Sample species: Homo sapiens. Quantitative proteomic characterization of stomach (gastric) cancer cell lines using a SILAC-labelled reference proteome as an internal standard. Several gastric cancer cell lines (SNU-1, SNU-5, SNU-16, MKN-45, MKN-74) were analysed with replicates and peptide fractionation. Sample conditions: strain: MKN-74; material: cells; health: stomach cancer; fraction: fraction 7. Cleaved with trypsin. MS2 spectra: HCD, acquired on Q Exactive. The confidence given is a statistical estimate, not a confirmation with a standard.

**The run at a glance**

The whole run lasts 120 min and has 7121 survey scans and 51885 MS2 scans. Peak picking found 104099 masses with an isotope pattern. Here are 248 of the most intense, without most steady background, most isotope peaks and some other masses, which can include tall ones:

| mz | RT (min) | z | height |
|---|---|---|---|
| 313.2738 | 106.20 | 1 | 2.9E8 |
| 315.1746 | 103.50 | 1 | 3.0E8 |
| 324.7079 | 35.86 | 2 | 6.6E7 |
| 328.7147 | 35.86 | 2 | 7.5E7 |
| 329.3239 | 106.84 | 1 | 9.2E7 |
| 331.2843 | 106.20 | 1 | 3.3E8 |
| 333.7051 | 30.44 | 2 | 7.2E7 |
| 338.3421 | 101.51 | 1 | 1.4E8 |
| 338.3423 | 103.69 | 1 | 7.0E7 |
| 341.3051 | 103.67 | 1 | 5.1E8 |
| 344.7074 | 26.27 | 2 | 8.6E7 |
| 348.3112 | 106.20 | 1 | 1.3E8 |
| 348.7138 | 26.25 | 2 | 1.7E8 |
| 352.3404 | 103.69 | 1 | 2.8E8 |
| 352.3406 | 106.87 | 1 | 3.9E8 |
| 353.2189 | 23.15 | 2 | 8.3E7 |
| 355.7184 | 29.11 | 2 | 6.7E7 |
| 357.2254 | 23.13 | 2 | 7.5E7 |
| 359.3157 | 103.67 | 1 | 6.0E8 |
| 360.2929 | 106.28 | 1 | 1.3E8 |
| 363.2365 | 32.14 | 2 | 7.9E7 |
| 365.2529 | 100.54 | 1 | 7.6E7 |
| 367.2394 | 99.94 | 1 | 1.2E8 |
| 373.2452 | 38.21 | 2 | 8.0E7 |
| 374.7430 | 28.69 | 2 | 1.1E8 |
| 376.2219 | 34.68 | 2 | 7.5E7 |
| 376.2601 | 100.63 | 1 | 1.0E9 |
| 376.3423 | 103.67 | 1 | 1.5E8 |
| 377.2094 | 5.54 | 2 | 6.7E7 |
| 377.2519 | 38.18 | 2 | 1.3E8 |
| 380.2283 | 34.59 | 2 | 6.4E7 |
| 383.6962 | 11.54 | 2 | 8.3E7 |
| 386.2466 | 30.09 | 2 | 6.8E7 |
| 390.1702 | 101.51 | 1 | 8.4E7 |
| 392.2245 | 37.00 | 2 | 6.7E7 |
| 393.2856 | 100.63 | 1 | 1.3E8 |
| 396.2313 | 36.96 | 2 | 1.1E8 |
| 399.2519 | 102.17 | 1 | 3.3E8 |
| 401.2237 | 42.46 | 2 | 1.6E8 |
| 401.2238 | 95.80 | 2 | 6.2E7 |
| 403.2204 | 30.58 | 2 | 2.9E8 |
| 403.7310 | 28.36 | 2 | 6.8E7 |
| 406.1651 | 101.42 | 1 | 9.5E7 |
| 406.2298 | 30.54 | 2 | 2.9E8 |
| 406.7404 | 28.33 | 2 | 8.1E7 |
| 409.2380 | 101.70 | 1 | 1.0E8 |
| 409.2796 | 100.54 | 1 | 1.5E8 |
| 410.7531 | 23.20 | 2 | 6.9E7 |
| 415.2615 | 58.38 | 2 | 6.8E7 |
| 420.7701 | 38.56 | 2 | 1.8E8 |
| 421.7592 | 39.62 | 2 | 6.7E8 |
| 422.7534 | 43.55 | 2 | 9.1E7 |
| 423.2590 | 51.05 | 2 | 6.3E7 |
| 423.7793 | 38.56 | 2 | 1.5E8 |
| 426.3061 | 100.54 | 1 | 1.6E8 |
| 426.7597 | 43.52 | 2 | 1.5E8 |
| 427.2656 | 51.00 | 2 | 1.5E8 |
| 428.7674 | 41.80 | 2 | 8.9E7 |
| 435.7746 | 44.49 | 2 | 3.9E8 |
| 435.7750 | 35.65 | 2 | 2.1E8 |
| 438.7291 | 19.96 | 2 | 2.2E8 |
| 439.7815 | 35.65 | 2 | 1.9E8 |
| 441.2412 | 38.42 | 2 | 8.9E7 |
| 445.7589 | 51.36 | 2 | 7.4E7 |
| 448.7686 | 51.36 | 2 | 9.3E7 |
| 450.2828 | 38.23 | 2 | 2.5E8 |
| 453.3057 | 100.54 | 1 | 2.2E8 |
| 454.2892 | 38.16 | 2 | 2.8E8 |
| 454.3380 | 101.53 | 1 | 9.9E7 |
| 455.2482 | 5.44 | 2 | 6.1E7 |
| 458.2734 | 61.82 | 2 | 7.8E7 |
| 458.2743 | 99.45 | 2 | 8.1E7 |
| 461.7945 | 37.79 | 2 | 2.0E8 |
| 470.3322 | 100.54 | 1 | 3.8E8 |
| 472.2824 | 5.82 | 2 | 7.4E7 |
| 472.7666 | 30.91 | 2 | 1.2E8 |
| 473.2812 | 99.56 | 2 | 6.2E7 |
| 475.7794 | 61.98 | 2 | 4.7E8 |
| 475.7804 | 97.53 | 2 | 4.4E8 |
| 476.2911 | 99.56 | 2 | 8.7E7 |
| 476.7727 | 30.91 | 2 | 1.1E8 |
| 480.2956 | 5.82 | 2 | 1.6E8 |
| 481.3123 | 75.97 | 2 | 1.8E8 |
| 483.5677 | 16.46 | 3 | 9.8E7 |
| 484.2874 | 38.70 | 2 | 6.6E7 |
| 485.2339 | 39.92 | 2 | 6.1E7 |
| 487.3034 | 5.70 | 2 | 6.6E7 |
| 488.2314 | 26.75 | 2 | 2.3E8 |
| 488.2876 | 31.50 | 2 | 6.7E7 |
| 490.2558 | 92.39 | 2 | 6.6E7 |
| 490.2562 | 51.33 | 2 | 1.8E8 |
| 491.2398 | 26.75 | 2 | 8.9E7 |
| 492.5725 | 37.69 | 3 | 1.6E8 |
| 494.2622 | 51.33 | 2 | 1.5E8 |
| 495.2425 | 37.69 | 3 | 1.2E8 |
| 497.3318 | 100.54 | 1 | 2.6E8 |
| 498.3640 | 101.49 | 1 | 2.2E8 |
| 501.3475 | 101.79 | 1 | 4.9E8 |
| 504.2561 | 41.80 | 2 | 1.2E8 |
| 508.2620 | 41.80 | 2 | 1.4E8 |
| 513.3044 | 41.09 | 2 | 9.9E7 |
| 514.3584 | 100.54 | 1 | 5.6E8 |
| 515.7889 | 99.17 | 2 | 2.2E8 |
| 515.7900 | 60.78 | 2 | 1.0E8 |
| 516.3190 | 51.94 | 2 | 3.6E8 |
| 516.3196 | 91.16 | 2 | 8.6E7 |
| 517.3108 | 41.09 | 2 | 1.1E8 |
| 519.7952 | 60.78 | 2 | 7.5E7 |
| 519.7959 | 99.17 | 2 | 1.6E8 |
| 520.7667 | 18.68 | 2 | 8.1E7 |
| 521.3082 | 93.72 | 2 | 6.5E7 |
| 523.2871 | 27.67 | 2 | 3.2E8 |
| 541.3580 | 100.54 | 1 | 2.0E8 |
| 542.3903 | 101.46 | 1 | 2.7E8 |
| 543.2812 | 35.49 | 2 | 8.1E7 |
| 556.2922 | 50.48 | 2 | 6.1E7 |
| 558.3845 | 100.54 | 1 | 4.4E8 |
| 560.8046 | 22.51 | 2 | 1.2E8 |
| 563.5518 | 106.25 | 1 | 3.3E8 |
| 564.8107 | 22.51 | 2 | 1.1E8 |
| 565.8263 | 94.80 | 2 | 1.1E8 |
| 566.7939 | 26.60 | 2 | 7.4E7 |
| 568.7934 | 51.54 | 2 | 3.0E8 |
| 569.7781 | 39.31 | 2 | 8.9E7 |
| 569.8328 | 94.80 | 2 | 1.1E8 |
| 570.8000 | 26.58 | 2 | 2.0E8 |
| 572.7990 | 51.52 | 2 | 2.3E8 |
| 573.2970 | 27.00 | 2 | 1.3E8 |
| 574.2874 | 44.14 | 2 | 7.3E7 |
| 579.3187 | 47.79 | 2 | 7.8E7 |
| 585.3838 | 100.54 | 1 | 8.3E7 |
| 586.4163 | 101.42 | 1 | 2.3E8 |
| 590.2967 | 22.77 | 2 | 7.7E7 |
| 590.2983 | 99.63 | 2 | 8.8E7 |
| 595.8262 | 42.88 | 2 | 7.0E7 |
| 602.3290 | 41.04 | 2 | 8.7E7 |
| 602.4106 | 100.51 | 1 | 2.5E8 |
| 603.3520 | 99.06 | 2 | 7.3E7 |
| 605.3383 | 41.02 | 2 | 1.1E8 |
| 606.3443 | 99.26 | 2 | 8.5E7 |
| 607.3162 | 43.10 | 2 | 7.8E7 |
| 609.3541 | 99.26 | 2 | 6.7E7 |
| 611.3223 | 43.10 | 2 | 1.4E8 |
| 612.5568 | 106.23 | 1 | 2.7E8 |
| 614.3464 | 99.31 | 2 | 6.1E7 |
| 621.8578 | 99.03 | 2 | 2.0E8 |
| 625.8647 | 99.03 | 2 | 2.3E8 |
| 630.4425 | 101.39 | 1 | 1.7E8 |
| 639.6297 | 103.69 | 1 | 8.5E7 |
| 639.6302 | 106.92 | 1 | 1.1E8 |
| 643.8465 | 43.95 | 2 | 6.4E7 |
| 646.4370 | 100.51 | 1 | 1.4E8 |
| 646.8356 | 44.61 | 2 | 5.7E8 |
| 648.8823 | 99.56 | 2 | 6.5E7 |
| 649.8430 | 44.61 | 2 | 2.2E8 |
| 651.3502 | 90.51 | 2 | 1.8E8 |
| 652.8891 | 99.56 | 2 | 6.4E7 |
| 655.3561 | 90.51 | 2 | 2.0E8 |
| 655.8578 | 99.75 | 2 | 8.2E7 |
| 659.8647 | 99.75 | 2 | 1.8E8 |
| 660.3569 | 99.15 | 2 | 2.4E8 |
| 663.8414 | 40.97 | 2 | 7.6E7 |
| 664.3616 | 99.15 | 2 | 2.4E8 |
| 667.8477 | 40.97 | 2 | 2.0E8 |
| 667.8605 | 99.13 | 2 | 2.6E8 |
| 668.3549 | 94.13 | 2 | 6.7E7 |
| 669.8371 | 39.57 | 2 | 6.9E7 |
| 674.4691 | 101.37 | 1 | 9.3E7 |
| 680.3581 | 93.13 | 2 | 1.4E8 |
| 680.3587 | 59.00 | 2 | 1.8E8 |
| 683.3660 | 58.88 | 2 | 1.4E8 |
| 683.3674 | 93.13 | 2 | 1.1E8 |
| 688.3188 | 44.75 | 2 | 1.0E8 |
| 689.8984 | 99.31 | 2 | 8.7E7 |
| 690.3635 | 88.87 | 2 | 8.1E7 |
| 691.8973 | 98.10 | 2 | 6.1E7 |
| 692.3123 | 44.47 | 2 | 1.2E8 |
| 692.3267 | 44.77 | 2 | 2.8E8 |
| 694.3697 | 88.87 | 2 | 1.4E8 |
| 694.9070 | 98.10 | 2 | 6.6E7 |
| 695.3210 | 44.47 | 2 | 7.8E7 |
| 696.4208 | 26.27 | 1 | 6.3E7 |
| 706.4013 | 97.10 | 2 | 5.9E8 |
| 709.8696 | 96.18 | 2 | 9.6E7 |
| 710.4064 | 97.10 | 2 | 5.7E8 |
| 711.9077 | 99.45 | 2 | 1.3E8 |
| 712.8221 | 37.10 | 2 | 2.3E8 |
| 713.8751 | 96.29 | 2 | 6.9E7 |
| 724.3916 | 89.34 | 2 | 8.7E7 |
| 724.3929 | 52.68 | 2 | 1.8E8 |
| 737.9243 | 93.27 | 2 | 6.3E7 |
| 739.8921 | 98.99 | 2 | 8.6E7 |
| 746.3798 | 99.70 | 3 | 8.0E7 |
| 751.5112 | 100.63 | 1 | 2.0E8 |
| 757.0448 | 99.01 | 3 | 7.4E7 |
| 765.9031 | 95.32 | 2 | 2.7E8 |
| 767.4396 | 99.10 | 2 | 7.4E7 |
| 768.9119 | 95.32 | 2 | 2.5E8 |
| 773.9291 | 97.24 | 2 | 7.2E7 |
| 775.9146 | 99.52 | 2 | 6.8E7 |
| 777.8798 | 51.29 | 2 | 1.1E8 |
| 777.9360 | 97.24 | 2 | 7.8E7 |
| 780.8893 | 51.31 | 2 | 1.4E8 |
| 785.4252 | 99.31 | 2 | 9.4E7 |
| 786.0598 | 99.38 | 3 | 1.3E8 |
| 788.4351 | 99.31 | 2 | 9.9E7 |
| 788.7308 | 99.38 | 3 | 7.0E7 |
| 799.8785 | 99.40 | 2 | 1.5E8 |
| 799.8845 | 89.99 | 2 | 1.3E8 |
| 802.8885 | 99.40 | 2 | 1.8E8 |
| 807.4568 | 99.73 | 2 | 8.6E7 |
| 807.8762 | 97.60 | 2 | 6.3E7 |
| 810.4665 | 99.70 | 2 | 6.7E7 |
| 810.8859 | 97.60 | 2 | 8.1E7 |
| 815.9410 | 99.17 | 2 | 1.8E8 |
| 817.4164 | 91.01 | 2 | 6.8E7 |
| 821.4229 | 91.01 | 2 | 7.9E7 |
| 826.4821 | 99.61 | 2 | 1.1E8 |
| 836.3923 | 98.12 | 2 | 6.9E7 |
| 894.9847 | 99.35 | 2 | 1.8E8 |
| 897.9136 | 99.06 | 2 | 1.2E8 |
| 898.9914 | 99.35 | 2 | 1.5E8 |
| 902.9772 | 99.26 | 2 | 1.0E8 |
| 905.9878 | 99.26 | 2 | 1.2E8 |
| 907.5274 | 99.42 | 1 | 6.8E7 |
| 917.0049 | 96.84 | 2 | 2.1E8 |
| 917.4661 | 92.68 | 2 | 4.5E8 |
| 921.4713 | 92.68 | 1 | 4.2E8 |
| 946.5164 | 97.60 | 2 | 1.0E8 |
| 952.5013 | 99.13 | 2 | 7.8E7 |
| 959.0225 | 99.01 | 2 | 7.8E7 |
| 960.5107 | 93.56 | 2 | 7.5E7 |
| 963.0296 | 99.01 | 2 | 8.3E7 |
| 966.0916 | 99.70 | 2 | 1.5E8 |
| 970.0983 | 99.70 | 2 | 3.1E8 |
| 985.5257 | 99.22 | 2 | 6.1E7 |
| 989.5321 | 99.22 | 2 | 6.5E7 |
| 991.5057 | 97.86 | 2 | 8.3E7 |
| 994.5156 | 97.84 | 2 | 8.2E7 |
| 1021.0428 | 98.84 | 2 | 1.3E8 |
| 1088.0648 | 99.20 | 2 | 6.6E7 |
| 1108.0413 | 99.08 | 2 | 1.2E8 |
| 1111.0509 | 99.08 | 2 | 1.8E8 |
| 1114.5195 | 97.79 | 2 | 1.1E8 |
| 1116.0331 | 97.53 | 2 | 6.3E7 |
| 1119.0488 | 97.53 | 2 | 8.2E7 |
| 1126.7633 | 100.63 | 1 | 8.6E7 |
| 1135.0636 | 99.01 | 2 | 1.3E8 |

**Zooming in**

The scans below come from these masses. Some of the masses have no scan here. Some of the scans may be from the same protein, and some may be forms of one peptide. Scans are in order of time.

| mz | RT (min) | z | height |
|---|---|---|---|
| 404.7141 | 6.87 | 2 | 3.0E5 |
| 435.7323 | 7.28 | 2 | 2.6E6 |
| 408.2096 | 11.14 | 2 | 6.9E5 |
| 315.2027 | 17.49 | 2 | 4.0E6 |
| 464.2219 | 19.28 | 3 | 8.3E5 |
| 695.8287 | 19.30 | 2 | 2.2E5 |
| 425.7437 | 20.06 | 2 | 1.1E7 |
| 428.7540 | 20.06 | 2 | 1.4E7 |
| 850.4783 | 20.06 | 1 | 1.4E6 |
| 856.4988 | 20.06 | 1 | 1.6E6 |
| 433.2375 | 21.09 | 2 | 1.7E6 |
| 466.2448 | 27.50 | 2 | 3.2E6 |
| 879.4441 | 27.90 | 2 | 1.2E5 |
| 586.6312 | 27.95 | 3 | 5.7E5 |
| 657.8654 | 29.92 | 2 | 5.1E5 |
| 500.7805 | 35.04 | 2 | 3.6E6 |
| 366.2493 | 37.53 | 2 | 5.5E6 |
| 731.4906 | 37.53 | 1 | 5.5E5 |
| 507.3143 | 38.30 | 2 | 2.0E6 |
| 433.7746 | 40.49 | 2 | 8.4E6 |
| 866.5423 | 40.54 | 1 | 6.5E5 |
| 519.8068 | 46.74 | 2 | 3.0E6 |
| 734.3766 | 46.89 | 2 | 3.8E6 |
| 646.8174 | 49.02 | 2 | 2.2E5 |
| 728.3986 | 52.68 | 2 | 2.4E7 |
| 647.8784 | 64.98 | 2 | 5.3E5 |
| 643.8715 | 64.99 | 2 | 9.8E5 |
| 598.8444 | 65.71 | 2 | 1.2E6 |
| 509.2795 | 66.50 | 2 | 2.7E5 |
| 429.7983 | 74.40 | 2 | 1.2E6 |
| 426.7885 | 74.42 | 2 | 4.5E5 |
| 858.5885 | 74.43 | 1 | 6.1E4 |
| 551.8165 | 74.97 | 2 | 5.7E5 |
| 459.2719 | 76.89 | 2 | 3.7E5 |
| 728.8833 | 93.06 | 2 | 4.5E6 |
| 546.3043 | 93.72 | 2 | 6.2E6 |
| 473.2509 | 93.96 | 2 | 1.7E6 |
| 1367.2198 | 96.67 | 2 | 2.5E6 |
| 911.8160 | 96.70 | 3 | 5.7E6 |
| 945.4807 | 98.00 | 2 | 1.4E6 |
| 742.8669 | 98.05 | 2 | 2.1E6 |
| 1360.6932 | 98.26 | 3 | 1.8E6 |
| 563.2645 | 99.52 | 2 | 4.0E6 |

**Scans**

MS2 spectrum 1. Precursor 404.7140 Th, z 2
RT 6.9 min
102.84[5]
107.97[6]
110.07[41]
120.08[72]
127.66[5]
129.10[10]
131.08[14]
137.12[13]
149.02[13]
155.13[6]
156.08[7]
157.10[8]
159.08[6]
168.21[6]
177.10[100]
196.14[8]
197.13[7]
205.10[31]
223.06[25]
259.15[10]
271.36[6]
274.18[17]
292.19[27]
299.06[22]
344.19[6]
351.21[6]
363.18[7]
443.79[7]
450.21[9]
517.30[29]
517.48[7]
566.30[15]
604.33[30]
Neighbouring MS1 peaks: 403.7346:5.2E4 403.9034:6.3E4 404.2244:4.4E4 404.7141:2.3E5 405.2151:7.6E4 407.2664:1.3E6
ID: GFSPQHK[Label:13C(6)15N(2)] - 0.95
Protein: Protein phosphatase 3 catalytic subunit alpha (PPP3CA, Q08209)
Assignments:
110.07: imm. H
120.08: imm. F
137.12: y1-H2O
155.13: y1
177.10: a2
205.10: b2
259.15: y4++
274.18: y2-H2O
292.19: y2
363.18: int(PQH)
450.21: int(SPQH)
517.30: y4
604.33: y5

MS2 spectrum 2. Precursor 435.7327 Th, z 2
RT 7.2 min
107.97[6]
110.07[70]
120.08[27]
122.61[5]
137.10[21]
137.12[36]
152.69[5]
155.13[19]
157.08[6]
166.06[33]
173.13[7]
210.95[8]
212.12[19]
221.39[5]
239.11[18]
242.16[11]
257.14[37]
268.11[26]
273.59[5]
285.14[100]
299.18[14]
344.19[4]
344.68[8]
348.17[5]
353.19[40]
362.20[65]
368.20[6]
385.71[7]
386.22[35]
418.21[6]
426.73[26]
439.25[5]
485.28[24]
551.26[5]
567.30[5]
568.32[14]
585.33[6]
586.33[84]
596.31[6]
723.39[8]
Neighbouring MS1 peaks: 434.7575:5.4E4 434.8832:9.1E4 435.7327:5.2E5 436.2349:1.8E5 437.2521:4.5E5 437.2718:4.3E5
ID: FHTVSGSK[Label:13C(6)15N(2)] - 0.99
Protein: Isoform 3 of Heterogeneous nuclear ribonucleoprotein A/B (HNRNPAB, Q99729-3) (or a close relative)
Assignments:
110.07: imm. H
120.08: imm. F
137.12: y1-H2O
155.13: y1
239.11: int(HT)
242.16: y2
257.14: a2
285.14: b2
299.18: y3
353.19: y7-H2O++
362.20: y7++
368.20: y4-H2O
386.22: y4
426.73: prec-H2O++
485.28: y5
568.32: y6-H2O
586.33: y6
723.39: y7

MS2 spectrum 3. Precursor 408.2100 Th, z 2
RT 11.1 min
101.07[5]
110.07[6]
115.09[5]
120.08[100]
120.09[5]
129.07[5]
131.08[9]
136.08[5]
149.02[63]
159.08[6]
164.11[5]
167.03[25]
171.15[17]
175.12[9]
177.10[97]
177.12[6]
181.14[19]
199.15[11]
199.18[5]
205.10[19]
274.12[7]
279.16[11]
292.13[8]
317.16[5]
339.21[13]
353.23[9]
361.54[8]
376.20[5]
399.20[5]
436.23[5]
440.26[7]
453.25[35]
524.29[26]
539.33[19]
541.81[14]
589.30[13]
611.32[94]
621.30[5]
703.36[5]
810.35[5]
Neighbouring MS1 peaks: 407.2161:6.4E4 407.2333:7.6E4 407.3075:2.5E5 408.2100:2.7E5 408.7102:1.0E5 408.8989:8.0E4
ID: GFSANSAR[Label:13C(6)] - 0.99
Protein: Keratin, type II cytoskeletal 6A (KRT6A, P02538) (or a close relative), a common contaminant
Assignments:
120.08: imm. F
131.08: int(SA-CO)
159.08: int(SA)
164.11: y1-NH3
177.10: a2
181.14: y1
205.10: b2
274.12: b3-H2O
292.13: b3
339.21: y3
399.20: prec-H2O++
436.23: y4-NH3
453.25: y4
524.29: y5
611.32: y6

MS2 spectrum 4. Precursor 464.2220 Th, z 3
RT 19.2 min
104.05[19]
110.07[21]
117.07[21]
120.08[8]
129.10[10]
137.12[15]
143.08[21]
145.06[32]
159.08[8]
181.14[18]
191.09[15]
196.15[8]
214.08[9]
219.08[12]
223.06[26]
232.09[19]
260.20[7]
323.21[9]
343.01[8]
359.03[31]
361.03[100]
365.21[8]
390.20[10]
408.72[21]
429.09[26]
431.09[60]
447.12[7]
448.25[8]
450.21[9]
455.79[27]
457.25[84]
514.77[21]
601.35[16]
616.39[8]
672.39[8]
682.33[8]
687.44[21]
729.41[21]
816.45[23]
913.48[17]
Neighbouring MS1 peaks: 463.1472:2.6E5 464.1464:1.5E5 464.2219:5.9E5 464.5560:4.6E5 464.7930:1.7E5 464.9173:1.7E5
ID: SGSMDPSGAHPSVR[Label:13C(6)] - 0.99
Protein: KH domain-containing, RNA-binding, signal transduction-associated protein 1 (KHDRBS1, Q07666)
Assignments:
104.05: imm. M
110.07: imm. H
117.07: a2
145.06: b2
181.14: y1
191.09: int(SM-CO)
214.08: b3-H2O
219.08: int(SM)
232.09: b3
365.21: y7++
408.72: y8++
448.25: y9-H2O++
450.21: int(PSGAH)
457.25: y9++
514.77: y10++
601.35: y5
672.39: y6
729.41: y7
816.45: y8
913.48: y9

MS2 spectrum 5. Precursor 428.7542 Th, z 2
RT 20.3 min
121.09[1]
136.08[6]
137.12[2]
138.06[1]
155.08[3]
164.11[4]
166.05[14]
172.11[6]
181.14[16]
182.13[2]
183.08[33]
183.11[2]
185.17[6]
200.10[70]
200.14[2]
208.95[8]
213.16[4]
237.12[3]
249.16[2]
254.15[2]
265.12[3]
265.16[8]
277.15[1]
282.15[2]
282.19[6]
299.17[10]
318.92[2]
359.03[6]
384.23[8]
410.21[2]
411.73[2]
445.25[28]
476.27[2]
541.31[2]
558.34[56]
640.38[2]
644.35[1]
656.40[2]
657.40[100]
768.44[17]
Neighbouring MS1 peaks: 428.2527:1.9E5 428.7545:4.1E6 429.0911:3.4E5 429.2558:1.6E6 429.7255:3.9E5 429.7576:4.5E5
ID: AQVIYTR[Label:13C(6)] - 0.99
Protein: Small ribosomal subunit protein eS25 (RPS25, P62851)
Assignments:
136.08: imm. Y
164.11: y1-NH3
172.11: a2
181.14: y1
183.08: b2-NH3
185.17: int(VI-CO)
200.10: b2
213.16: int(VI)
237.12: int(YT-CO)
249.16: int(IY-CO)
265.12: int(YT)
265.16: y2-NH3
277.15: int(IY)
282.15: b3-NH3
282.19: y2
299.17: b3
384.23: y6-H2O++
445.25: y3
541.31: y4-NH3
558.34: y4
640.38: y5-NH3
657.40: y5
768.44: y6-NH3

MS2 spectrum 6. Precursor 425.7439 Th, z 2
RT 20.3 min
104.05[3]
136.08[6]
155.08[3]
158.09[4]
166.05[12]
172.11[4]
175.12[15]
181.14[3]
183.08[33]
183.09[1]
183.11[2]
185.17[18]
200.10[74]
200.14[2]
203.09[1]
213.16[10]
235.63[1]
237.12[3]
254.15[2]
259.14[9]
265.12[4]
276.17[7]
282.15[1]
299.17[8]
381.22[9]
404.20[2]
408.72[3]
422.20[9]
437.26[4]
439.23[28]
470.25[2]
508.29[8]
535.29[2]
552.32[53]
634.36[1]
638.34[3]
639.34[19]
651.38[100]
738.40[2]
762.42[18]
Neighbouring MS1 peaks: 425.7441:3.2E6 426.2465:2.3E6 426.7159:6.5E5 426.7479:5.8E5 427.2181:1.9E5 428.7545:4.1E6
Compared with scan 5, the neutral mass is about 6.02 Da lighter. The peaks in common include that scan's b2 and b3. Moved by the same mass: scan 5's y1 to 175.12, y2 to 276.17, y3 to 439.23, y4 to 552.32, y5 to 651.38.
ID: AQVIYTR - 0.99
Protein: Small ribosomal subunit protein eS25 (RPS25, P62851)
Assignments:
136.08: imm. Y
158.09: y1-NH3
172.11: a2
175.12: y1
183.08: b2-NH3
185.17: int(VI-CO)
200.10: b2
213.16: int(VI)
237.12: int(YT-CO)
259.14: y2-NH3
265.12: int(YT)
276.17: y2
282.15: b3-NH3
299.17: b3
381.22: y6-H2O++
422.20: y3-NH3
439.23: y3
535.29: y4-NH3
552.32: y4
634.36: y5-NH3
651.38: y5
762.42: y6-NH3

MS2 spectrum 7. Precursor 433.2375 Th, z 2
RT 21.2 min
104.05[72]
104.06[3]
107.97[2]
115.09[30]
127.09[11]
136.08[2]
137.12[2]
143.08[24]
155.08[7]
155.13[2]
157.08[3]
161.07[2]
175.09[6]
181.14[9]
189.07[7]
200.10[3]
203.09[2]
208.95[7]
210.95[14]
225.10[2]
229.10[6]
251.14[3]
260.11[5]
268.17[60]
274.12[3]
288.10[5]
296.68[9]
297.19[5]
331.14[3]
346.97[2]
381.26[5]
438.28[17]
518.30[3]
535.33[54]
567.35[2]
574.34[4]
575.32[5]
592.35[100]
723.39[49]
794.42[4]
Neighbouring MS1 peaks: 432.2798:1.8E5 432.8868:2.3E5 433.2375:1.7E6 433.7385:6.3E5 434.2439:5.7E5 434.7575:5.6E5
ID: AAMGPGISR[Label:13C(6)] - 0.99
Protein: Phosphopentomutase (PGM2, Q96G03)
Assignments:
104.05: imm. M
115.09: a2
127.09: int(GP-CO)
143.08: b2
155.08: int(GP)
161.07: int(MG-CO)
175.09: int(AM-CO)
181.14: y1
189.07: int(MG)
203.09: int(AM)
251.14: y2-NH3
260.11: int(AMG)
268.17: y2
274.12: b3
296.68: y6++
331.14: b4
381.26: y3
438.28: y4
518.30: y5-NH3
535.33: y5
574.34: y6-H2O
575.32: y6-NH3
592.35: y6
723.39: y7

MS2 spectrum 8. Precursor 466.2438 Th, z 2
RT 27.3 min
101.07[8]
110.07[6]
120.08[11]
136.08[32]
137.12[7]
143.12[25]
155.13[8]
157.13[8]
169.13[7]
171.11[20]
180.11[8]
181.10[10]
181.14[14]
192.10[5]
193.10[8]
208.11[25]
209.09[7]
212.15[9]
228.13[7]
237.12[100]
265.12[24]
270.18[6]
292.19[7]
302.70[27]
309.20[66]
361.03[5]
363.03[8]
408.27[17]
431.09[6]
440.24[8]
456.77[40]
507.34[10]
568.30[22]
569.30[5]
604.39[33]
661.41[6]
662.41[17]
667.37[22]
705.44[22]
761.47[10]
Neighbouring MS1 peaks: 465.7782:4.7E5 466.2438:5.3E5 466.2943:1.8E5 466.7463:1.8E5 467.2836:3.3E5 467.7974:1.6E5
ID: TYVGAMPGK[Label:13C(6)15N(2)] - 0.99
Protein: Lon protease homolog, mitochondrial (LONP1, P36776)
Assignments:
136.08: imm. Y
137.12: y1-H2O
155.13: y1
212.15: y2
228.13: int(VGA)
237.12: a2
265.12: b2
309.20: y3
440.24: y4
568.30: y6
667.37: y7

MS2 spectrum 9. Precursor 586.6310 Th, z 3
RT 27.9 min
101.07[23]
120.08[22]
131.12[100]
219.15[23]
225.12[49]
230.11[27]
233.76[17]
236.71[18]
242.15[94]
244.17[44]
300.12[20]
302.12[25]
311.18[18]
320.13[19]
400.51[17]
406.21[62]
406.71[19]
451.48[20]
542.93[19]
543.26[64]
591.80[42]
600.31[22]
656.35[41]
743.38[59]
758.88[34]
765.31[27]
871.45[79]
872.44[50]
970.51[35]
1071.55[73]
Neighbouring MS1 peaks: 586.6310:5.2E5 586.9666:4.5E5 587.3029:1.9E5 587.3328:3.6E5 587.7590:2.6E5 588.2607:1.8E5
ID: LQESTQTVQSLHGSSR - 0.99
Protein: Serine/threonine-protein kinase MRCK beta (CDC42BPB, Q9Y5S2)
Assignments:
101.07: imm. Q
225.12: b2-NH3
230.11: int(TQ)
242.15: b2
406.21: y4
543.26: y5
591.80: y11-NH3++
600.31: y11++
656.35: y6
743.38: y7
758.88: y14++
871.45: y8
970.51: y9
1071.55: y10

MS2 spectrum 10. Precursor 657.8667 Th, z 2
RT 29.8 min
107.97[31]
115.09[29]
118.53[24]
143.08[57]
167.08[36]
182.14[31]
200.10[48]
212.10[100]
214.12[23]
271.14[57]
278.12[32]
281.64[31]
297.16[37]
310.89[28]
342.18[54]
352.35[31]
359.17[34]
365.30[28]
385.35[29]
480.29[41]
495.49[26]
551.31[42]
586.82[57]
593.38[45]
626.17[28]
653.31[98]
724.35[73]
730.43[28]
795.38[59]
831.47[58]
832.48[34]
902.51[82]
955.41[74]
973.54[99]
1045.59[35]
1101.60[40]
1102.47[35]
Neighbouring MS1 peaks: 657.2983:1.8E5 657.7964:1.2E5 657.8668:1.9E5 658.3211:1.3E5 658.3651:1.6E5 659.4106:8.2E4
ID: AAAGAAATHLEVAR[Label:13C(6)] - 0.99
Protein: GPI-anchor transamidase component PIGS (PIGS, Q96S52)
Assignments:
115.09: a2
143.08: b2
200.10: int(AAG)
214.12: b3
271.14: b4
342.18: b5
480.29: y4
551.31: y11++
586.82: y12++
593.38: y5
730.43: y6
831.47: y7
902.51: y8
973.54: y9
1101.60: y11

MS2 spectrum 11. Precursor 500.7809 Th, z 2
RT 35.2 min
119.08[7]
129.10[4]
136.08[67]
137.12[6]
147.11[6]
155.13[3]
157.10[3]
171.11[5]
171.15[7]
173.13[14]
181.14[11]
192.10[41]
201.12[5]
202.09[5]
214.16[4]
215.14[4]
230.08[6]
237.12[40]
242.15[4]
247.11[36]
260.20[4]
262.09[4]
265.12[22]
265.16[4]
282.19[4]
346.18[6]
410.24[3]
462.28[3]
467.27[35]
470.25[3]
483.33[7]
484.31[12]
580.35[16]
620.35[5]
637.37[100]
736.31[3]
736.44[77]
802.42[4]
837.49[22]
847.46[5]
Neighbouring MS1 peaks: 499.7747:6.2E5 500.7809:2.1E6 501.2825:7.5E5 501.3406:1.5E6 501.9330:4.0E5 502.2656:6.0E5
ID: YTVGLGQTR[Label:13C(6)] - 0.99
Protein: Hydroxymethylglutaryl-CoA synthase, mitochondrial (HMGCS2, P54868)
Assignments:
129.10: int(VG-CO)
136.08: imm. Y
157.10: int(VG)
171.11: int(GL)
173.13: int(TV-CO)
181.14: y1
201.12: int(TV)
237.12: a2
247.11: b2-H2O
265.12: b2
265.16: y2-NH3
282.19: y2
346.18: b3-H2O
410.24: y3
467.27: y4
580.35: y5
620.35: y6-NH3
637.37: y6
736.44: y7
802.42: b8-H2O
837.49: y8

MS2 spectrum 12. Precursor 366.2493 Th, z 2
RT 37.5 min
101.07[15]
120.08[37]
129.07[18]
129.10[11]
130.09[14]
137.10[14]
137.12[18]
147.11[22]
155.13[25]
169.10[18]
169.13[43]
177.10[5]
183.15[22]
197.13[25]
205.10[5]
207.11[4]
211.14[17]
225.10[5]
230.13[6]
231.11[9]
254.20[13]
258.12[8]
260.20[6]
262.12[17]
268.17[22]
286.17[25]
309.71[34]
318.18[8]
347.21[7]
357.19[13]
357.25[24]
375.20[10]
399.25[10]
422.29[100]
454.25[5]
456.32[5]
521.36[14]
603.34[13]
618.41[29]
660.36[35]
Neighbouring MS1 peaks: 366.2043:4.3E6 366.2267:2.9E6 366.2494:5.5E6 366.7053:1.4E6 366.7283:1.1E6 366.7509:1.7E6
ID: LPVPAVK[Label:13C(6)15N(2)] - 0.99
Protein: Carnitine O-palmitoyltransferase 1, liver isoform (CPT1A, P50416)
Assignments:
137.12: y1-H2O
155.13: y1
183.15: a2
211.14: b2
254.20: y2
268.17: int(VPA)
309.71: y6++
422.29: y4
521.36: y5
618.41: y6

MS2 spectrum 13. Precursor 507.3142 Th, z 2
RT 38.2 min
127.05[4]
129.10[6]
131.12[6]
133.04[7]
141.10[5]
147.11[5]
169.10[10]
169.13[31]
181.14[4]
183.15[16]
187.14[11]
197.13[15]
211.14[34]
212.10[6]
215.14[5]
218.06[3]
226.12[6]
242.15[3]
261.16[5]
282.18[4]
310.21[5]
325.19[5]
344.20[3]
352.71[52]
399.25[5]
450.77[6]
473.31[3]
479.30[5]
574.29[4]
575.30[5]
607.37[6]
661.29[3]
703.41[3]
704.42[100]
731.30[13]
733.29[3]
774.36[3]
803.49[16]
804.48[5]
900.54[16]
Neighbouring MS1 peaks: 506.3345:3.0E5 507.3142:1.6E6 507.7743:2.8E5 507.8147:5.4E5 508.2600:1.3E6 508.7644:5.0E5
ID: IPVPQQVAR[Label:13C(6)] - 0.99
Protein: Leucine--tRNA ligase, mitochondrial (LARS2, Q15031)
Assignments:
169.13: int(PV-CO)
181.14: y1
183.15: a2
197.13: int(PV)
211.14: b2
226.12: int(PQ)
310.21: b3
325.19: int(VPQ)
344.20: y6-NH3++
352.71: y6++
450.77: y8++
479.30: y4
607.37: y5
704.42: y6
803.49: y7
900.54: y8

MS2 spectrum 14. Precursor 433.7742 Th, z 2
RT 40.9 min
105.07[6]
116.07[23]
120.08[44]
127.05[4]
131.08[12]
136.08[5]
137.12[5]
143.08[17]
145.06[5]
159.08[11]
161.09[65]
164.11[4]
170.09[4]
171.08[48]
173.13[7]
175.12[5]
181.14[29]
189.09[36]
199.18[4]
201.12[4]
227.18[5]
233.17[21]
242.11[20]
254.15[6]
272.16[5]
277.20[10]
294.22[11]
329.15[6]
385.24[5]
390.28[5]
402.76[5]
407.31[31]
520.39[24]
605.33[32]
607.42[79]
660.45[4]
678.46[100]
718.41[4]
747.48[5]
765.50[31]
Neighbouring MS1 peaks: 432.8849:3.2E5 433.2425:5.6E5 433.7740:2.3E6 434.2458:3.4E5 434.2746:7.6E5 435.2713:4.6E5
ID: TSASIILR[Label:13C(6)] - 0.99
Protein: T-complex protein 1 subunit alpha (TCP1, P17987)
Assignments:
131.08: int(SA-CO)
159.08: int(SA)
161.09: a2
164.11: y1-NH3
171.08: b2-H2O
173.13: int(SI-CO)
181.14: y1
189.09: b2
199.18: int(II-CO)
201.12: int(SI)
227.18: int(II)
242.11: b3-H2O
254.15: int(ASI-H2O)
272.16: int(ASI)
277.20: y2-NH3
294.22: y2
329.15: b4-H2O
385.24: int(ASII)
390.28: y3-NH3
407.31: y3
520.39: y4
607.42: y5
660.45: y6-H2O
678.46: y6
747.48: y7-H2O
765.50: y7

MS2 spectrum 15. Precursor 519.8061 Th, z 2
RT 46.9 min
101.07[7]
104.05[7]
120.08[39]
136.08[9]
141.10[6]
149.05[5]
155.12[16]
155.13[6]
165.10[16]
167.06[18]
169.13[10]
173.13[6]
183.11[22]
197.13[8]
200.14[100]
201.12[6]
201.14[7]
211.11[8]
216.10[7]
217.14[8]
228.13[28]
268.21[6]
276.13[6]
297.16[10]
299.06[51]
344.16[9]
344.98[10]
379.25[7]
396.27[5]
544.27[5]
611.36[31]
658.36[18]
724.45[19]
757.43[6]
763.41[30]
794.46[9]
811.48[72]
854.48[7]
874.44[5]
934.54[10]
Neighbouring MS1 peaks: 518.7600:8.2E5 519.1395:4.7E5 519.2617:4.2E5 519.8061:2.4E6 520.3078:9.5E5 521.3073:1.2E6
ID: NLSLSQQLK[Label:13C(6)15N(2)] - 0.99
Protein: Phosphopentomutase (PGM2, Q96G03)
Assignments:
101.07: imm. Q
155.13: y1
173.13: int(LS-CO)
183.11: int(LS-H2O)
200.14: a2
201.12: int(LS)
211.11: b2-NH3
216.10: int(SQ)
228.13: b2
268.21: y2
297.16: b3-H2O
344.16: int(SQQ)
379.25: y3-NH3
396.27: y3
611.36: y5
724.45: y6
794.46: y7-NH3
811.48: y7

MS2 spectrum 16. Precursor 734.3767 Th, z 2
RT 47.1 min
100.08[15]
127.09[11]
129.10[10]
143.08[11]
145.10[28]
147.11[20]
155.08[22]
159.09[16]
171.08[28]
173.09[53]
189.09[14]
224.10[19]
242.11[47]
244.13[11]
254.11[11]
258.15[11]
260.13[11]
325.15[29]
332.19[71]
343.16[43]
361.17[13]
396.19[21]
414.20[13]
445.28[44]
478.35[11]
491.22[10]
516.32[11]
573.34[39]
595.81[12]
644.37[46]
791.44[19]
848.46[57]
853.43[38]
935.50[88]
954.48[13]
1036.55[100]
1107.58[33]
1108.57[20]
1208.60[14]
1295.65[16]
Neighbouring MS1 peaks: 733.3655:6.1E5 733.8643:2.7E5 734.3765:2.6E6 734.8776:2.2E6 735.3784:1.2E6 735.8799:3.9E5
ID: ATSTATSGFAGAIGQK - 0.99
Protein: Peroxisomal multifunctional enzyme type 2 (HSD17B4, P51659)
Assignments:
129.10: y1-H2O
145.10: a2
147.11: y1
155.08: b2-H2O
171.08: int(TS-H2O)
173.09: b2
189.09: int(TS)
242.11: b3-H2O
258.15: y2-NH3
260.13: b3
332.19: y3
343.16: b4-H2O
361.17: b4
414.20: b5-H2O
445.28: y4
516.32: y5
573.34: y6
595.81: y13-H2O++
644.37: y7
791.44: y8
848.46: y9
935.50: y10
1036.55: y11
1107.58: y12
1295.65: y14

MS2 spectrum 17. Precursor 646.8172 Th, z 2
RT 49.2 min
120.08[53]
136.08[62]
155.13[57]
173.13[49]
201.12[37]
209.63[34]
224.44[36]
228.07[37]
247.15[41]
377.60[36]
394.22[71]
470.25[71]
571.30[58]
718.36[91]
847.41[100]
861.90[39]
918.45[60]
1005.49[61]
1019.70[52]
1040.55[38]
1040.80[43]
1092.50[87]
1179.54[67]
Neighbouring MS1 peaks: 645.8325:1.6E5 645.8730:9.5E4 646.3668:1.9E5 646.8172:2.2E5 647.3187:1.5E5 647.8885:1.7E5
ID: LSSSAEFTGMTR[Label:13C(6)] - 0.99
Protein: Leucine--tRNA ligase, mitochondrial (LARS2, Q15031)
Assignments:
120.08: imm. F
173.13: a2
201.12: b2
470.25: y4
571.30: y5
718.36: y6
847.41: y7
918.45: y8
1005.49: y9
1092.50: y10
1179.54: y11

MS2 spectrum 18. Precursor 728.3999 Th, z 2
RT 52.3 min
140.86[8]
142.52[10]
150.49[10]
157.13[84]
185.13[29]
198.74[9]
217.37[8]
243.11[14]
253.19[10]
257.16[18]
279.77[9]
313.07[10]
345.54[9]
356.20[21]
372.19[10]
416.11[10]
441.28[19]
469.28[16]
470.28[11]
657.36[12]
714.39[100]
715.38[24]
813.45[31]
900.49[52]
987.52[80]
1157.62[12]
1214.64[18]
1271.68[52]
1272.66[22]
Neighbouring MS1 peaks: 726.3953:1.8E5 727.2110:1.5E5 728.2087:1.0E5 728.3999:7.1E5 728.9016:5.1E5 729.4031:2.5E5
ID: AIGGGLSSVGGGSSTIK[Label:13C(6)15N(2)] - 0.99
Protein: Keratin, type II cytoskeletal 6A (KRT6A, P02538) (or a close relative), a common contaminant
Assignments:
157.13: a2
185.13: b2
356.20: b5
441.28: a6
469.28: b6
657.36: y7
714.39: y8
813.45: y9
900.49: y10
987.52: y11
1157.62: y13
1214.64: y14
1271.68: y15

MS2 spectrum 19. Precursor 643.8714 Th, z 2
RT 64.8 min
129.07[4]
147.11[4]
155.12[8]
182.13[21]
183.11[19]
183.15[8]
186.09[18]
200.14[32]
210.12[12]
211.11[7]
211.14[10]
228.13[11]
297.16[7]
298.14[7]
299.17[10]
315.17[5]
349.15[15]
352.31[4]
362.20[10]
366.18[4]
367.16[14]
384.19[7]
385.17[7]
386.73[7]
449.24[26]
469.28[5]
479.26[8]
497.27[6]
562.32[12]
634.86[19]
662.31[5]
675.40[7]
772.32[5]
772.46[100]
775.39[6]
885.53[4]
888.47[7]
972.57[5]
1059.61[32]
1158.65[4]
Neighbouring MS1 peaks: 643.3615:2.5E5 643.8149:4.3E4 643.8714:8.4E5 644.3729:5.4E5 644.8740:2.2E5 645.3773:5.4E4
ID: QVSSIPIISGGTK - 0.99
Protein: Intermembrane lipid transfer protein VPS13C (VPS13C, Q709C8)
Assignments:
147.11: y1
183.15: int(IP-CO)
200.14: a2
210.12: b2-H2O
211.11: b2-NH3
211.14: int(IP)
228.13: b2
297.16: b3-H2O
298.14: b3-NH3
315.17: b3
362.20: y4
384.19: b4-H2O
385.17: b4-NH3
386.73: y8++
449.24: y5
497.27: b5-H2O
562.32: y6
634.86: prec-H2O++
675.40: y7
772.46: y8
1059.61: y11

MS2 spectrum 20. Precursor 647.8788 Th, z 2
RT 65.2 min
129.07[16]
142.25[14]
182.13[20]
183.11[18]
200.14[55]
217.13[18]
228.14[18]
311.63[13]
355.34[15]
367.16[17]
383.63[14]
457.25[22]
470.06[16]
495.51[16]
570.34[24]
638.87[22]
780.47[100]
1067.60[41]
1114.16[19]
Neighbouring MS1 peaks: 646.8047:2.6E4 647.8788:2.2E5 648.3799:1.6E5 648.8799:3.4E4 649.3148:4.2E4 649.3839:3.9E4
Relative to scan 19, this peptide measures about 8.01 Da heavier. Recurring here: that scan's b2. Shifted by that mass: scan 19's y5 to 457.25, y6 to 570.34, y8 to 780.47, y11 to 1067.60.
ID: QVSSIPIISGGTK[Label:13C(6)15N(2)] - 0.85
Protein: Intermembrane lipid transfer protein VPS13C (VPS13C, Q709C8)
Assignments:
200.14: a2
228.14: b2
457.25: y5
570.34: y6
638.87: prec-H2O++
780.47: y8
1067.60: y11

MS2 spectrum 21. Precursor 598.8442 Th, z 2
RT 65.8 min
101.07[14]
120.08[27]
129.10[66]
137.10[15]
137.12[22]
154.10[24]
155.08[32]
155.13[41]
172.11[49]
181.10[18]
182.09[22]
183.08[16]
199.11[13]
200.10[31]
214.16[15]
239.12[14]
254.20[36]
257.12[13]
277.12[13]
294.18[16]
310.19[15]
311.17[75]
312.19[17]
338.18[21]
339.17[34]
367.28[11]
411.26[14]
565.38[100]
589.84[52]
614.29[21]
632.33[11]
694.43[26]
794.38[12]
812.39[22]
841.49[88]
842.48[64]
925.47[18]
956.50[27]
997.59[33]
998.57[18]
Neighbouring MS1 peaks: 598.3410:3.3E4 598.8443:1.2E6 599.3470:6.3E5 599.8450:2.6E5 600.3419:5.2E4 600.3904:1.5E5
ID: QAGVFEPTIVK[Label:13C(6)15N(2)] - 0.99
Protein: T-complex protein 1 subunit alpha (TCP1, P17987)
Assignments:
101.07: a1
120.08: imm. F
137.12: y1-H2O
155.13: y1
172.11: a2
181.10: int(PT-H2O)
182.09: b2-H2O
183.08: b2-NH3
199.11: int(PT)
200.10: b2
239.12: b3-H2O
254.20: y2
257.12: b3
277.12: int(FE)
294.18: int(PTI-H2O)
312.19: int(PTI)
338.18: b4-H2O
339.17: b4-NH3
367.28: y3
411.26: int(PTIV)
565.38: y5
589.84: prec-H2O++
614.29: b6-H2O
694.43: y6
812.39: b8-H2O
841.49: y7
925.47: b9-H2O
997.59: y9

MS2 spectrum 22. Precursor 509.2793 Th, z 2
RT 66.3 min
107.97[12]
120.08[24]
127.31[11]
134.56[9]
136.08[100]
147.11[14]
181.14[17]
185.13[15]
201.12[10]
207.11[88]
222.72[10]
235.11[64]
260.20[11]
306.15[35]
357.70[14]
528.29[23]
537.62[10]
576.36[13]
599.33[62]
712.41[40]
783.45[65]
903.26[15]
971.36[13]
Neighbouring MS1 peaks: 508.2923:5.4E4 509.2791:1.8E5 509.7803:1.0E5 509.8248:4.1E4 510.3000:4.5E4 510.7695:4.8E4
ID: AYALAFAER[Label:13C(6)] - 0.99
Protein: Peroxisomal multifunctional enzyme type 2 (HSD17B4, P51659)
Assignments:
120.08: imm. F
136.08: imm. Y
181.14: y1
185.13: int(AL)
207.11: a2
235.11: b2
306.15: b3
528.29: y4
599.33: y5
712.41: y6
783.45: y7

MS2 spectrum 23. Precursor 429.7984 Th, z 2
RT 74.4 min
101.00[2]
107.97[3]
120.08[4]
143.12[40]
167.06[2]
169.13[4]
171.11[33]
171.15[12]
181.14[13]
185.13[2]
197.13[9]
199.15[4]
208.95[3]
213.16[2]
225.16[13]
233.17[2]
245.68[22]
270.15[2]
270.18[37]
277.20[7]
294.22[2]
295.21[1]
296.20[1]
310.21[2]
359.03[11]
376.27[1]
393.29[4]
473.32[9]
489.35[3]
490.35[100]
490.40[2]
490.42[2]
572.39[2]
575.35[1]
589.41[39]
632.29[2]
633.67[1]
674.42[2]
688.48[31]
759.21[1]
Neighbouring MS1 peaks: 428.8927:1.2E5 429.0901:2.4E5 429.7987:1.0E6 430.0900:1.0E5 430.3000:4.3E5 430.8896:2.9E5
ID: GLVVPVIR[Label:13C(6)] - 0.99
Protein: Dihydrolipoyllysine-residue succinyltransferase component of 2-oxoglutarate dehydrogenase complex, mitochondrial (DLST, P36957)
Assignments:
143.12: a2
169.13: int(VP-CO)
171.11: b2
171.15: int(VV-CO)
181.14: y1
197.13: int(VP)
199.15: int(VV)
213.16: int(LV)
245.68: y4++
270.18: b3
277.20: y2-NH3
294.22: y2
295.21: y5++
296.20: int(VVP)
310.21: int(PVI)
376.27: y3-NH3
393.29: y3
473.32: y4-NH3
490.35: y4
572.39: y5-NH3
589.41: y5
688.48: y6

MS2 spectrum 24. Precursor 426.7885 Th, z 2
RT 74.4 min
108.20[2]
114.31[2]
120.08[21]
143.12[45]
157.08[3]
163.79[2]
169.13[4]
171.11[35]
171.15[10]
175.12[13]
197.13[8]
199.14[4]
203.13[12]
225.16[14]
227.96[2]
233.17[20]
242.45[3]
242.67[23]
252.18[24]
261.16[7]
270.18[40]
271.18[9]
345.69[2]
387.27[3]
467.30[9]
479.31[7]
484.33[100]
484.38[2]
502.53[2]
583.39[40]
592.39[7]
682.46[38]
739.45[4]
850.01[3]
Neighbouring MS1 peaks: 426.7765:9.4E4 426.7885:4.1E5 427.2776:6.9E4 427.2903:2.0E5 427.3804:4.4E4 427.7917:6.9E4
Compared with scan 23, the neutral mass is about 6.02 Da lighter. Shared peaks include scan 23's b2 and b3. Moved by the same mass, divided by the ion's charge: scan 23's y1 to 175.12, y3 to 387.27, y4 to 484.33, y4++ to 242.67, y5 to 583.39.
ID: GLVVPVIR - 0.98
Protein: Dihydrolipoyllysine-residue succinyltransferase component of 2-oxoglutarate dehydrogenase complex, mitochondrial (DLST, P36957)
Assignments:
143.12: a2
169.13: int(VP-CO)
171.11: b2
171.15: int(VV-CO)
175.12: y1
197.13: int(VP)
199.14: int(VV)
242.67: y4++
270.18: b3
271.18: y2-NH3
387.27: y3
467.30: y4-NH3
484.33: y4
583.39: y5
682.46: y6

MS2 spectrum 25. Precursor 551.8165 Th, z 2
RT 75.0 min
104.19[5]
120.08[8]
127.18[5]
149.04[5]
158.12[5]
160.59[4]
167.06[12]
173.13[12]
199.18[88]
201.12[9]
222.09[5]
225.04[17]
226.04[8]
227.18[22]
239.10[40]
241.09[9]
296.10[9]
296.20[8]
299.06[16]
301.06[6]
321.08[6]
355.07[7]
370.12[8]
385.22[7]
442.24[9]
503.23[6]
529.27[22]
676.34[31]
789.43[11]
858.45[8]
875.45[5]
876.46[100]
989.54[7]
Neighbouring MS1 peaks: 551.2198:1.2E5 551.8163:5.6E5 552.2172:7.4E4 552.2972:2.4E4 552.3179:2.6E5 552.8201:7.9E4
ID: IISIFSGTEK[Label:13C(6)15N(2)] - 0.99
Protein: Serine/threonine-protein kinase PAK 2 (PAK2, Q13177)
Assignments:
120.08: imm. F
173.13: int(IS-CO)
199.18: a2
201.12: int(IS)
227.18: b2
296.20: b3-H2O
385.22: y3
442.24: y4
529.27: y5
676.34: y6
789.43: y7
858.45: y8-H2O
876.46: y8
989.54: y9

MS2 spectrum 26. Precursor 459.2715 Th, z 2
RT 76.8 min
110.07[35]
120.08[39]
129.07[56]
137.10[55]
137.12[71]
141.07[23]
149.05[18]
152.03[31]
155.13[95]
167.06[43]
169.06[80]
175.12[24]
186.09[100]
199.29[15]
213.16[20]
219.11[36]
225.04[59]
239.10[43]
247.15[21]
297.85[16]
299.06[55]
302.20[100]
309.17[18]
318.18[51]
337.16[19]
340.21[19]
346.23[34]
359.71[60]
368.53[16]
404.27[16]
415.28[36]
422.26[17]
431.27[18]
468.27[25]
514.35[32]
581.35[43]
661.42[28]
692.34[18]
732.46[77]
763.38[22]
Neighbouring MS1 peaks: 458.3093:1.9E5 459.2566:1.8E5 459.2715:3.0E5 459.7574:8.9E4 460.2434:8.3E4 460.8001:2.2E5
ID: GQAFVIFK[Label:13C(6)15N(2)] - 0.99
Protein: U1 small nuclear ribonucleoprotein A (SNRPA, P09012) (or a close relative)
Assignments:
120.08: imm. F
137.12: y1-H2O
155.13: y1
169.06: b2-NH3
186.09: b2
302.20: y2
318.18: int(AFV)
415.28: y3
431.27: int(AFVI)
514.35: y4
661.42: y5
732.46: y6

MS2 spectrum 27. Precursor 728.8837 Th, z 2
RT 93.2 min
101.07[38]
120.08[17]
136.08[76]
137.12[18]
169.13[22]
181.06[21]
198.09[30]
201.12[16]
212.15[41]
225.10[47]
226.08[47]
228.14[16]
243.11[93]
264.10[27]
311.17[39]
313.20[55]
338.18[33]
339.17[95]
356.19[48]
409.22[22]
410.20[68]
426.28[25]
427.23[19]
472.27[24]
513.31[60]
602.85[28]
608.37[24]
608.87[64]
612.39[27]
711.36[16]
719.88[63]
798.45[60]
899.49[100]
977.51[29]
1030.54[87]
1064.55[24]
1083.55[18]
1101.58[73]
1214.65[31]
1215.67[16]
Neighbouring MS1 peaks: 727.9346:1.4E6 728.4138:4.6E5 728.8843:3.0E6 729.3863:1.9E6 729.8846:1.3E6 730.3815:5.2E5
ID: QNLAMTGEVSLTGK[Label:13C(6)15N(2)] - 0.99
Protein: Lon protease homolog, mitochondrial (LONP1, P36776)
Assignments:
101.07: a1
137.12: y1-H2O
201.12: int(SL)
212.15: y2
225.10: b2-H2O
226.08: b2-NH3
228.14: int(NL)
243.11: b2
313.20: y3
338.18: b3-H2O
339.17: b3-NH3
356.19: b3
409.22: b4-H2O
410.20: b4-NH3
426.28: y4
427.23: b4
513.31: y5
612.39: y6
719.88: prec-H2O++
798.45: y8
899.49: y9
1030.54: y10
1101.58: y11
1214.65: y12

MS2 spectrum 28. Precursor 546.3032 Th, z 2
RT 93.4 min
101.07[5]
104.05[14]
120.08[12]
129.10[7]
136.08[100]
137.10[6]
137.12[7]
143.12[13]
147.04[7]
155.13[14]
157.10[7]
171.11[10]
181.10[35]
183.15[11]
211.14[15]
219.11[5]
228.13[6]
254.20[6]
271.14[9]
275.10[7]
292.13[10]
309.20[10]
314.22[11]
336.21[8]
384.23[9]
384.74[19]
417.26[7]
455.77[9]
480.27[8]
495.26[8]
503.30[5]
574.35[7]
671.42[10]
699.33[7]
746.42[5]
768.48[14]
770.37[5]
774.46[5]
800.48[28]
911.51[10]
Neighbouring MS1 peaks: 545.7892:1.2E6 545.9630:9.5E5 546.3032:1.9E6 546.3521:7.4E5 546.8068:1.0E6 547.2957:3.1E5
ID: YQGVNLYVK[Label:13C(6)15N(2)] - 0.99
Protein: Polyadenylate-binding protein 1 (PABPC1, P11940) (or a close relative)
Assignments:
101.07: imm. Q
136.08: imm. Y
137.12: y1-H2O
155.13: y1
254.20: y2
271.14: int(GVN)
275.10: b2-NH3
292.13: b2
384.23: int(GVNL)
417.26: y3
800.48: y7
911.51: y8-NH3

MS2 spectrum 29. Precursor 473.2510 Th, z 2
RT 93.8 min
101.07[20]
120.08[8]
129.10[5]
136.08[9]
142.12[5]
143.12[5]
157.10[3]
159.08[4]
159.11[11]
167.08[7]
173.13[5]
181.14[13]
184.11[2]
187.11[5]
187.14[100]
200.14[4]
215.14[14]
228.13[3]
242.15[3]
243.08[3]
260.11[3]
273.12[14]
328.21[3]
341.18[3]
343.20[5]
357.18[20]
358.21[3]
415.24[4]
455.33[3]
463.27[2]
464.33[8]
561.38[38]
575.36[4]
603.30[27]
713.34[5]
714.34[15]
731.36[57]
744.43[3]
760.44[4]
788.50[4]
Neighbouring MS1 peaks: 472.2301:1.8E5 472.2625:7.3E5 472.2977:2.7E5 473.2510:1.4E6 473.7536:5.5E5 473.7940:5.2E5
ID: TIQMGSFR[Label:13C(6)] - 0.99
Protein: Protein canopy homolog 2 (CNPY2, Q9Y2B0)
Assignments:
101.07: imm. Q
120.08: imm. F
181.14: y1
187.14: a2
215.14: b2
242.15: int(IQ)
260.11: int(QM)
328.21: y2
343.20: b3
357.18: y6-H2O++
415.24: y3
603.30: y5
713.34: y6-H2O
714.34: y6-NH3
731.36: y6

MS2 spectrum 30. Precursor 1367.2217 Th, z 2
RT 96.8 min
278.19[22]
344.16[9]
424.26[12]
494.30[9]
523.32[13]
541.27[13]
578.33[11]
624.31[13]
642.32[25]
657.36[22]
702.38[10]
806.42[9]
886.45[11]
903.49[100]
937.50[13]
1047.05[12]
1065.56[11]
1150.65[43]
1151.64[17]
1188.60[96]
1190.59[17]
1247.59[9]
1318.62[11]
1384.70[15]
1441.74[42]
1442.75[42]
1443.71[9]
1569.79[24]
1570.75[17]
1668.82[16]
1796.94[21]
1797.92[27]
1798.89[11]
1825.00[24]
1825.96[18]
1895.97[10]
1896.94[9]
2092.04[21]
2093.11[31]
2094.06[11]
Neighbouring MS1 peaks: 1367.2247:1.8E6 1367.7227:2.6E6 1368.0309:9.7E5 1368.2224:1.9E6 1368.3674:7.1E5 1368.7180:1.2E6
ID: AVQGGGATPVVGAVQGPVPGMPPMTQAPR[Label:13C(6)] - 0.90
Protein: U1 small nuclear ribonucleoprotein A (SNRPA, P09012)
Assignments:
278.19: y2
424.26: int(PVVGA)
523.32: int(PVVGAV)
541.27: b7
578.33: y5
624.31: b8-H2O
642.32: b8
806.42: y7
886.45: y8-NH3
903.49: y8
937.50: b11
1065.56: b13
1188.60: y11
1384.70: y13
1441.74: y14
1442.75: y14 iso1
1569.79: y15
1796.94: y18
1895.97: y19

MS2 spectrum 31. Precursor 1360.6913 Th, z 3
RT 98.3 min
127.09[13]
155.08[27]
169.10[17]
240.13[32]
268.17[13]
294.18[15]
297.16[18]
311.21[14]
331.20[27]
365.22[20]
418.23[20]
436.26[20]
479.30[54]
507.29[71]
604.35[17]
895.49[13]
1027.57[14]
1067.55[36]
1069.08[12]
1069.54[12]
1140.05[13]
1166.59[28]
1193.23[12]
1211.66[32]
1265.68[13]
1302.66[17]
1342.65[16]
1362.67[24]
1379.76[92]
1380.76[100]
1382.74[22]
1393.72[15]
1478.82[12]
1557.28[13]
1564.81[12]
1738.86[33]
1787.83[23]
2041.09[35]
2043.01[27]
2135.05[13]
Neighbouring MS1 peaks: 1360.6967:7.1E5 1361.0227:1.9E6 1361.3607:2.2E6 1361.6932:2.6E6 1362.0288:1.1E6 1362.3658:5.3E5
ID: no confident match

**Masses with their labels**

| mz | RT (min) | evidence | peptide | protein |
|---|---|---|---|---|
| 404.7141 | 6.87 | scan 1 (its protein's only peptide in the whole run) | GFSPQHK[Label:13C(6)15N(2)] | PPP3CA (rests on one peptide) |
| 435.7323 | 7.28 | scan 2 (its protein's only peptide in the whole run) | FHTVSGSK[Label:13C(6)15N(2)] | HNRNPAB (or a close relative) (rests on one peptide) |
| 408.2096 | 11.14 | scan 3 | GFSANSAR[Label:13C(6)] | KRT6A (or a close relative), a contaminant |
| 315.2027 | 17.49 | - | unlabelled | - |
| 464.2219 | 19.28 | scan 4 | SGSMDPSGAHPSVR[Label:13C(6)] | KHDRBS1 |
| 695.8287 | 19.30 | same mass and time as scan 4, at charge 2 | SGSMDPSGAHPSVR[Label:13C(6)] | KHDRBS1 |
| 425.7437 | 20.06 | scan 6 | AQVIYTR | RPS25 |
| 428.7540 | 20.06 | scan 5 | AQVIYTR[Label:13C(6)] | RPS25 |
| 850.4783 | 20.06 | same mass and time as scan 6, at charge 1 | AQVIYTR | RPS25 |
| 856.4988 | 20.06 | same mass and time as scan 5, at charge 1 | AQVIYTR[Label:13C(6)] | RPS25 |
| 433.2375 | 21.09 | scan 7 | AAMGPGISR[Label:13C(6)] | PGM2 |
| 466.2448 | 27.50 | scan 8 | TYVGAMPGK[Label:13C(6)15N(2)] | LONP1 |
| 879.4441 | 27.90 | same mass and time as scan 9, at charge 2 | LQESTQTVQSLHGSSR | CDC42BPB |
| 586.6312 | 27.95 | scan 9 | LQESTQTVQSLHGSSR | CDC42BPB |
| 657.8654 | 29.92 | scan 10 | AAAGAAATHLEVAR[Label:13C(6)] | PIGS |
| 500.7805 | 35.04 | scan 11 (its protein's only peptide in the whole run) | YTVGLGQTR[Label:13C(6)] | HMGCS2 (rests on one peptide) |
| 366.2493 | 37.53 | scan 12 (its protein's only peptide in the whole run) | LPVPAVK[Label:13C(6)15N(2)] | CPT1A (rests on one peptide) |
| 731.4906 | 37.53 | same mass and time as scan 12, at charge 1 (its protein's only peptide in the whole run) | LPVPAVK[Label:13C(6)15N(2)] | CPT1A (rests on one peptide) |
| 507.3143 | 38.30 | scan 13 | IPVPQQVAR[Label:13C(6)] | LARS2 |
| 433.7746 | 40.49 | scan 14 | TSASIILR[Label:13C(6)] | TCP1 |
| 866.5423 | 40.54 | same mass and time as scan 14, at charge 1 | TSASIILR[Label:13C(6)] | TCP1 |
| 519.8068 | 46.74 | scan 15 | NLSLSQQLK[Label:13C(6)15N(2)] | PGM2 |
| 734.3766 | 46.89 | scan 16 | ATSTATSGFAGAIGQK | HSD17B4 |
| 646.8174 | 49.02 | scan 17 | LSSSAEFTGMTR[Label:13C(6)] | LARS2 |
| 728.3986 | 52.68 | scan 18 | AIGGGLSSVGGGSSTIK[Label:13C(6)15N(2)] | KRT6A (or a close relative), a contaminant |
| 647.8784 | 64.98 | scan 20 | QVSSIPIISGGTK[Label:13C(6)15N(2)] | VPS13C |
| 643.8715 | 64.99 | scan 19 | QVSSIPIISGGTK | VPS13C |
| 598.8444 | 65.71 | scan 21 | QAGVFEPTIVK[Label:13C(6)15N(2)] | TCP1 |
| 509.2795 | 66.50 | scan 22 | AYALAFAER[Label:13C(6)] | HSD17B4 |
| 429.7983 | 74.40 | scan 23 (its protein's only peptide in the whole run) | GLVVPVIR[Label:13C(6)] | DLST (rests on one peptide) |
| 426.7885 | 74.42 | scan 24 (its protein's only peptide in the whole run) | GLVVPVIR | DLST (rests on one peptide) |
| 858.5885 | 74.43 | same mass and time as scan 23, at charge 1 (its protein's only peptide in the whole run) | GLVVPVIR[Label:13C(6)] | DLST (rests on one peptide) |
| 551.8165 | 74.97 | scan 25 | IISIFSGTEK[Label:13C(6)15N(2)] | PAK2 |
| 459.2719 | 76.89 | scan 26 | GQAFVIFK[Label:13C(6)15N(2)] | SNRPA (or a close relative) |
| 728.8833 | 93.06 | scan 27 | QNLAMTGEVSLTGK[Label:13C(6)15N(2)] | LONP1 |
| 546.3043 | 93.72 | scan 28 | YQGVNLYVK[Label:13C(6)15N(2)] | PABPC1 (or a close relative) |
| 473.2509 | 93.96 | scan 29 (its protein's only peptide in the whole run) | TIQMGSFR[Label:13C(6)] | CNPY2 (rests on one peptide) |
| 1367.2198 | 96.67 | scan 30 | AVQGGGATPVVGAVQGPVPGMPPMTQAPR[Label:13C(6)] | SNRPA |
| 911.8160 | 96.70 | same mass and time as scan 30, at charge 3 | AVQGGGATPVVGAVQGPVPGMPPMTQAPR[Label:13C(6)] | SNRPA |
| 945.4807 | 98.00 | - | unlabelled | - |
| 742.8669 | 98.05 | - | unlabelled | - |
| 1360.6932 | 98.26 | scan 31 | unlabelled | - |
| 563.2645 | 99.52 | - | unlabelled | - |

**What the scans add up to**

- Scans 3 and 18: 2 peptides of Keratin, type II cytoskeletal 6A (KRT6A, P02538), a common contaminant. These scans cover residues 17-24 and 534-550 of its 564 residues. Each could also come from a close relative.
- Scans 7 and 15: 2 peptides of Phosphopentomutase (PGM2, Q96G03). These scans cover residues 64-72 and 458-466 of its 612 residues.
- Scans 8 and 27: 2 peptides of Lon protease homolog, mitochondrial (LONP1, P36776). These scans cover residues 564-572 and 875-888 of its 959 residues.
- Scans 13 and 17: 2 peptides of Leucine--tRNA ligase, mitochondrial (LARS2, Q15031). These scans cover residues 408-419 and 853-861 of its 903 residues.
- Scans 14 and 21: 2 peptides of T-complex protein 1 subunit alpha (TCP1, P17987). These scans cover residues 371-378 and 500-510 of its 556 residues.
- Scans 16 and 22: 2 peptides of Peroxisomal multifunctional enzyme type 2 (HSD17B4, P51659). These scans cover residues 24-32 and 316-331 of its 736 residues.
- Scans 26 and 30: 2 peptides of U1 small nuclear ribonucleoprotein A (SNRPA, P09012). These scans cover residues 53-60 and 124-152 of its 282 residues. 1 of the peptides could also come from a close relative.